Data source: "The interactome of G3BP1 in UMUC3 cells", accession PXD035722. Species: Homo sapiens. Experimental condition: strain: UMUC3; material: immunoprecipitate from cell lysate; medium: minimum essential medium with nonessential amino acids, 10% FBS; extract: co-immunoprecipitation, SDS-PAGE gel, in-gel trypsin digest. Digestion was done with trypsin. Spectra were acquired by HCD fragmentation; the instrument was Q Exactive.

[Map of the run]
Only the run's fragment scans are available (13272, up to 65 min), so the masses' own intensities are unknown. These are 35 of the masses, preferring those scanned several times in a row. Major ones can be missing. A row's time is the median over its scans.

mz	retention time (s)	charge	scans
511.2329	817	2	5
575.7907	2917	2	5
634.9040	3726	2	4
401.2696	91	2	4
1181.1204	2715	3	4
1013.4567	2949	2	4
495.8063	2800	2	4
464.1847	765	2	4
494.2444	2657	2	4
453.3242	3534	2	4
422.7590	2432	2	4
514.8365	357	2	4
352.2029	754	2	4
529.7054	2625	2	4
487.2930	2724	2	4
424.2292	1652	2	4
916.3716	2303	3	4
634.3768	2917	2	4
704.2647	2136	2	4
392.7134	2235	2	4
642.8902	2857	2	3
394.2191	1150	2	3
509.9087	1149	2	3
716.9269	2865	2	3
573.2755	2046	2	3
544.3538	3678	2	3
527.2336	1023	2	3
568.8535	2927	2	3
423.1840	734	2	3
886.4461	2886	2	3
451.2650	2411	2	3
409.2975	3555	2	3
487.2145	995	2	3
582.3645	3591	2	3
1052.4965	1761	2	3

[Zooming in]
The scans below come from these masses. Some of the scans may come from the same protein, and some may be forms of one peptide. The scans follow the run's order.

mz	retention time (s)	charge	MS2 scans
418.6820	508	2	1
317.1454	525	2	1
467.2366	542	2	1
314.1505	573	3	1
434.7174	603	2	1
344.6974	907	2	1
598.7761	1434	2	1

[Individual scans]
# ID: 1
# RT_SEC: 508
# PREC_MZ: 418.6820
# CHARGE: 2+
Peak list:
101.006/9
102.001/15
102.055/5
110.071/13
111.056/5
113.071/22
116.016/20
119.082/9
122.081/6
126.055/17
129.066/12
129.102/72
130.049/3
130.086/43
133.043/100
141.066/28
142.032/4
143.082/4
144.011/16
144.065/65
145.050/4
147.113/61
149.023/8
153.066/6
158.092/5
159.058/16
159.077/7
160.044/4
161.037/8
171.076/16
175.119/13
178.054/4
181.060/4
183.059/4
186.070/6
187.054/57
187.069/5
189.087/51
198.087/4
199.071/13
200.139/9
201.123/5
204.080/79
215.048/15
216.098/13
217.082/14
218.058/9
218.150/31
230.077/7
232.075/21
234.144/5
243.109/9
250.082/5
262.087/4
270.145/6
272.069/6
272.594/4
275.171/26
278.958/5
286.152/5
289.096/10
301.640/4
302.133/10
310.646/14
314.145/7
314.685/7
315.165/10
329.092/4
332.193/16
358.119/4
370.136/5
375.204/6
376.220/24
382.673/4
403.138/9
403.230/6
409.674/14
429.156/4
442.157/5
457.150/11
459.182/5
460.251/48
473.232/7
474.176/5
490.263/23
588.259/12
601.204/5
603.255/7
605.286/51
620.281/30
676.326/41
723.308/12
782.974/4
Top candidate: DTC[+57.0215]GANAK - 0.99
Protein: Barrier-to-autointegration factor (BANF1, O75531)
Peaks accounted for: 129.102 is y1-18; 130.086 is y1-17; 133.043 is Imm-C(cam); 147.113 is y1; 189.087 is a2; 199.071 is b2-18; 200.139 is y2-18; 201.123 is y2-17; 217.082 is b2; 218.150 is y2; 243.109 is internal GAN; 289.096 is internal C[+57.0215]GA; 302.133 is y6-17^2; 310.646 is y6^2; 314.145 is internal GANA; 315.165 is y3-17; 332.193 is y3; 403.138 is internal C[+57.0215]GAN; 403.230 is y4; 409.674 is p-18^2; 460.251 is y5; 601.204 is b6-18; 603.255 is y6-17; 620.281 is y6

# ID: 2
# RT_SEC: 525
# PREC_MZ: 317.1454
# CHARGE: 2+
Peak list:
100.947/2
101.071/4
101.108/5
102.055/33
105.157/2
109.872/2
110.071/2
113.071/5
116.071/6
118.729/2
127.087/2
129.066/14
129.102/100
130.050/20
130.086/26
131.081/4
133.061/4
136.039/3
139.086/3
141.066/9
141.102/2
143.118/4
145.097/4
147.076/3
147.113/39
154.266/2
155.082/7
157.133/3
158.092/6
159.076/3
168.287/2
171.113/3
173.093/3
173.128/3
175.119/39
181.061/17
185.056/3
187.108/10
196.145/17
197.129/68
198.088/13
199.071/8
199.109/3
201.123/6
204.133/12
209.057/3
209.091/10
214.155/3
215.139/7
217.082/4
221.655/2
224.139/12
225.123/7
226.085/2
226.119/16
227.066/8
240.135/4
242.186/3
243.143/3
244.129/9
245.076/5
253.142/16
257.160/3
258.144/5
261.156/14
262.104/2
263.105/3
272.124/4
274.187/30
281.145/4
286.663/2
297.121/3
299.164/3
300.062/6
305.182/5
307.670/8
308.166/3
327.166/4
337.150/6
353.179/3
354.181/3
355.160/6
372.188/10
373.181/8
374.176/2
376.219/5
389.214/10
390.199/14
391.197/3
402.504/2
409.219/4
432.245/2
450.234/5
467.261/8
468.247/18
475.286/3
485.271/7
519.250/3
Top candidate: [+42.0106]-SDAGGGK - 0.95
Protein: Thyrotroph embryonic factor (TEF, Q10587)
Peaks accounted for: 101.108 is Imm-K; 102.055 is a1; 129.102 is y1-18; 130.050 is b1; 130.086 is y1-17; 147.113 is y1; 187.108 is y2-17; 204.133 is y2; 217.082 is a2; 227.066 is b2-18; 243.143 is y3-18; 244.129 is y3-17; 245.076 is b2; 261.156 is y3; 372.188 is y5-17; 389.214 is y5

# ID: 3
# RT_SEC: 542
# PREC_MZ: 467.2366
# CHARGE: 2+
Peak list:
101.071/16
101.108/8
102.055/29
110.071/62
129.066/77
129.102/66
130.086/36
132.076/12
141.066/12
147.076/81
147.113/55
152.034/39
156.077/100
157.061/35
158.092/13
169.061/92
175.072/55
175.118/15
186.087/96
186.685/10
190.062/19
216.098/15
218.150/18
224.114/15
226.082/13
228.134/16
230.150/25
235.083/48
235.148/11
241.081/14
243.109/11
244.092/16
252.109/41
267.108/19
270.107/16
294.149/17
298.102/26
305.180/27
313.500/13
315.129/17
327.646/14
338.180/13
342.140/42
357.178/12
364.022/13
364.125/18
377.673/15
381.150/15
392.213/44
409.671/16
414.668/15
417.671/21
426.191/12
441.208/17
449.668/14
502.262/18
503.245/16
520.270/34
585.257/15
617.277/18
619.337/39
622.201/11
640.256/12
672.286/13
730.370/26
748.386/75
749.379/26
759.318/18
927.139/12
Top candidate: GQEVQSSAK - 0.99
Protein: Keratin, type I cytoskeletal 9 (KRT9, P35527) (or a close relative), a common contaminant
Peaks accounted for: 101.071 is Imm-Q; 101.108 is Imm-K; 102.055 is Imm-E; 129.102 is y1-18; 130.086 is y1-17; 147.113 is y1; 158.092 is a2; 169.061 is b2-17; 186.087 is b2; 218.150 is y2; 298.102 is b3-17; 305.180 is y3; 315.129 is b3; 357.178 is internal QEV; 392.213 is y4; 502.262 is y5-18; 503.245 is y5-17; 520.270 is y5; 619.337 is y6; 730.370 is y7-18; 748.386 is y7

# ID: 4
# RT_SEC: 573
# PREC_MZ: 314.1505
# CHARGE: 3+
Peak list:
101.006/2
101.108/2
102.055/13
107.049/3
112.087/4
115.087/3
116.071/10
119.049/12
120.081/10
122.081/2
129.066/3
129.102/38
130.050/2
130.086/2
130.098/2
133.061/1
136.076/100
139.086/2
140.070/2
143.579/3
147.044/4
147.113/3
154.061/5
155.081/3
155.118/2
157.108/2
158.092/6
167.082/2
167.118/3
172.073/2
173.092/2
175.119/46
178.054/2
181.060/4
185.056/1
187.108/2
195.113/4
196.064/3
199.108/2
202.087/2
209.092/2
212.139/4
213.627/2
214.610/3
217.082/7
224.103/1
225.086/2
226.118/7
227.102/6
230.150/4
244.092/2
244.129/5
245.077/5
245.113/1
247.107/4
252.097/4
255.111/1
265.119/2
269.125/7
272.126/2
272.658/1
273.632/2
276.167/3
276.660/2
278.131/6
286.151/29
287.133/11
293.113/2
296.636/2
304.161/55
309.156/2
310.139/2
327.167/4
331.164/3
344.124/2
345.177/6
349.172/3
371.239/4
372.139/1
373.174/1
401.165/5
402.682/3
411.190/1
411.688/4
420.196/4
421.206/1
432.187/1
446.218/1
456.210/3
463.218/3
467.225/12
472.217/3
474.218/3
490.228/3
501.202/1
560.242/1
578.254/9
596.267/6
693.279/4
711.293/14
Top candidate: TKDEYER - 0.99
Peaks accounted for: 101.108 is Imm-K; 102.055 is Imm-E; 112.087 is Imm-R-17; 136.076 is Imm-Y; 143.579 is y2-18^2; 157.108 is y1-18; 158.092 is y1-17; 173.092 is b3^2; 175.119 is y1; 212.139 is b2-18; 217.082 is internal DE-28; 230.150 is b2; 244.129 is internal KD; 245.077 is internal DE; 265.119 is internal EY-28; 286.151 is y2-18; 287.133 is y2-17; 293.113 is internal EY; 304.161 is y2; 310.139 is b5-18^2; 327.167 is b3-18; 345.177 is b3; 373.174 is internal KDE; 411.190 is y6-18^2; 411.688 is y6-17^2; 420.196 is y6^2; 456.210 is b4-18; 467.225 is y3; 474.218 is b4; 578.254 is y4-18; 596.267 is y4; 693.279 is y5-18; 711.293 is y5

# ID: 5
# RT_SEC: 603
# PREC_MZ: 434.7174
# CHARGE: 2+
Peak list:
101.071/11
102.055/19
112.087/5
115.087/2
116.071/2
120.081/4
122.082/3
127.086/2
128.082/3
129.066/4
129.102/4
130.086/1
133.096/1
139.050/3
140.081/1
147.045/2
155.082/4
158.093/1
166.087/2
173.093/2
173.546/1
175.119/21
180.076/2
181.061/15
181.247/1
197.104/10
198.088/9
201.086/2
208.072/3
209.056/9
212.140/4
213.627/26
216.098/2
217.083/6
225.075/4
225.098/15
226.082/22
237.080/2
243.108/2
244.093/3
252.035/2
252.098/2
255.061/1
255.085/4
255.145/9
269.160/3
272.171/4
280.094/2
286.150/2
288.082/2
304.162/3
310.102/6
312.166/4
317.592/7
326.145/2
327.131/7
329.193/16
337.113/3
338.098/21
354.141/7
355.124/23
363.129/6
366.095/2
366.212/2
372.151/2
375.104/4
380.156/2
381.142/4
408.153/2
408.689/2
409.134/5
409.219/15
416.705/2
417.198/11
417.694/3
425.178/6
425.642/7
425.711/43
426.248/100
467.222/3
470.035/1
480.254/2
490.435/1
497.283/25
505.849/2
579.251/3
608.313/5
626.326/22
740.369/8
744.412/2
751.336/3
Top candidate: QNEAPGPR - 0.99
Protein: Breast cancer anti-estrogen resistance protein 3 (BCAR3, O75815)
Peaks accounted for: 101.071 is a1; 102.055 is Imm-E; 112.087 is Imm-R-17; 127.086 is internal PG-28; 155.082 is internal PG; 158.093 is y1-17; 173.093 is internal EA-28; 175.119 is y1; 201.086 is internal EA; 213.627 is y4^2; 216.098 is internal NE-28; 225.098 is b2-18; 226.082 is b2-17; 243.108 is b2; 244.093 is internal NE; 255.145 is y2-17; 272.171 is y2; 312.166 is y3-17; 329.193 is y3; 354.141 is b3-18; 355.124 is b3-17; 372.151 is b3; 409.219 is y4-17; 425.178 is b4-18; 425.711 is p-18^2; 426.248 is y4; 480.254 is y5-17; 497.283 is y5; 579.251 is b6-18; 608.313 is y6-18; 626.326 is y6; 740.369 is y7

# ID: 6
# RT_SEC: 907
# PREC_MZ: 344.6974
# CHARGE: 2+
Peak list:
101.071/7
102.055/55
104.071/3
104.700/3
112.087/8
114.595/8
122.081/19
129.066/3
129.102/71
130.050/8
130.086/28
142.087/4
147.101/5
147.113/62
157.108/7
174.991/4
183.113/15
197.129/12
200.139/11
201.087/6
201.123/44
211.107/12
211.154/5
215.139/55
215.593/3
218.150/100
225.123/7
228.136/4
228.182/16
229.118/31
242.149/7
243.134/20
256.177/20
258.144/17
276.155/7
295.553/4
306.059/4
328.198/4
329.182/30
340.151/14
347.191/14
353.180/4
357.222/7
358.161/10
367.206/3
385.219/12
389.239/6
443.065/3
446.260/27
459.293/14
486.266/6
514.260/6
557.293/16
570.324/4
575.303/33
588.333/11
Top candidate: ELAVGSL - 0.55
Protein: Nuclear pore complex protein Nup98-Nup96 (NUP98, P52948), if the peptide is right
Peaks accounted for: 102.055 is a1; 201.123 is y2-18; 215.139 is a2; 225.123 is b2-18; 228.136 is internal AVG; 243.134 is b2; 258.144 is y3-18; 276.155 is y3; 446.260 is y5; 557.293 is b6

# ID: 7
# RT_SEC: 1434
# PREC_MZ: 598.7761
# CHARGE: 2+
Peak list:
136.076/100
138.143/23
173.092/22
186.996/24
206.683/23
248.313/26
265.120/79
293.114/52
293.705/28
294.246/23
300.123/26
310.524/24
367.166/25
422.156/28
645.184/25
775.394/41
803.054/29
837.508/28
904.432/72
Top candidate: YEEEQLSWL - 0.80
Protein: Vacuolar protein sorting-associated protein 18 homolog (VPS18, Q9P253), if the peptide is right
Peaks accounted for: 136.076 is Imm-Y; 265.120 is a2; 293.114 is b2; 422.156 is b3; 775.394 is y6; 904.432 is y7

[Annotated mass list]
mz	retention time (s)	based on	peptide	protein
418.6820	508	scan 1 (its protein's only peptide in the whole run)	DTC[+57.0215]GANAK	BANF1 (rests on one peptide)
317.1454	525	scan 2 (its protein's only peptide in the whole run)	[+42.0106]-SDAGGGK	TEF (rests on one peptide)
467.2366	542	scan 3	GQEVQSSAK	KRT9 (or a close relative), a contaminant
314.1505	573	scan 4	TKDEYER	-
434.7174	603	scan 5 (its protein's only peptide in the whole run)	QNEAPGPR	BCAR3 (rests on one peptide)
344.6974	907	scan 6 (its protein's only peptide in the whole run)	ELAVGSL (uncertain)	NUP98, if the peptide is right (rests on one peptide)
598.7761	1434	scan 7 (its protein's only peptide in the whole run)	YEEEQLSWL (uncertain)	VPS18, if the peptide is right (rests on one peptide)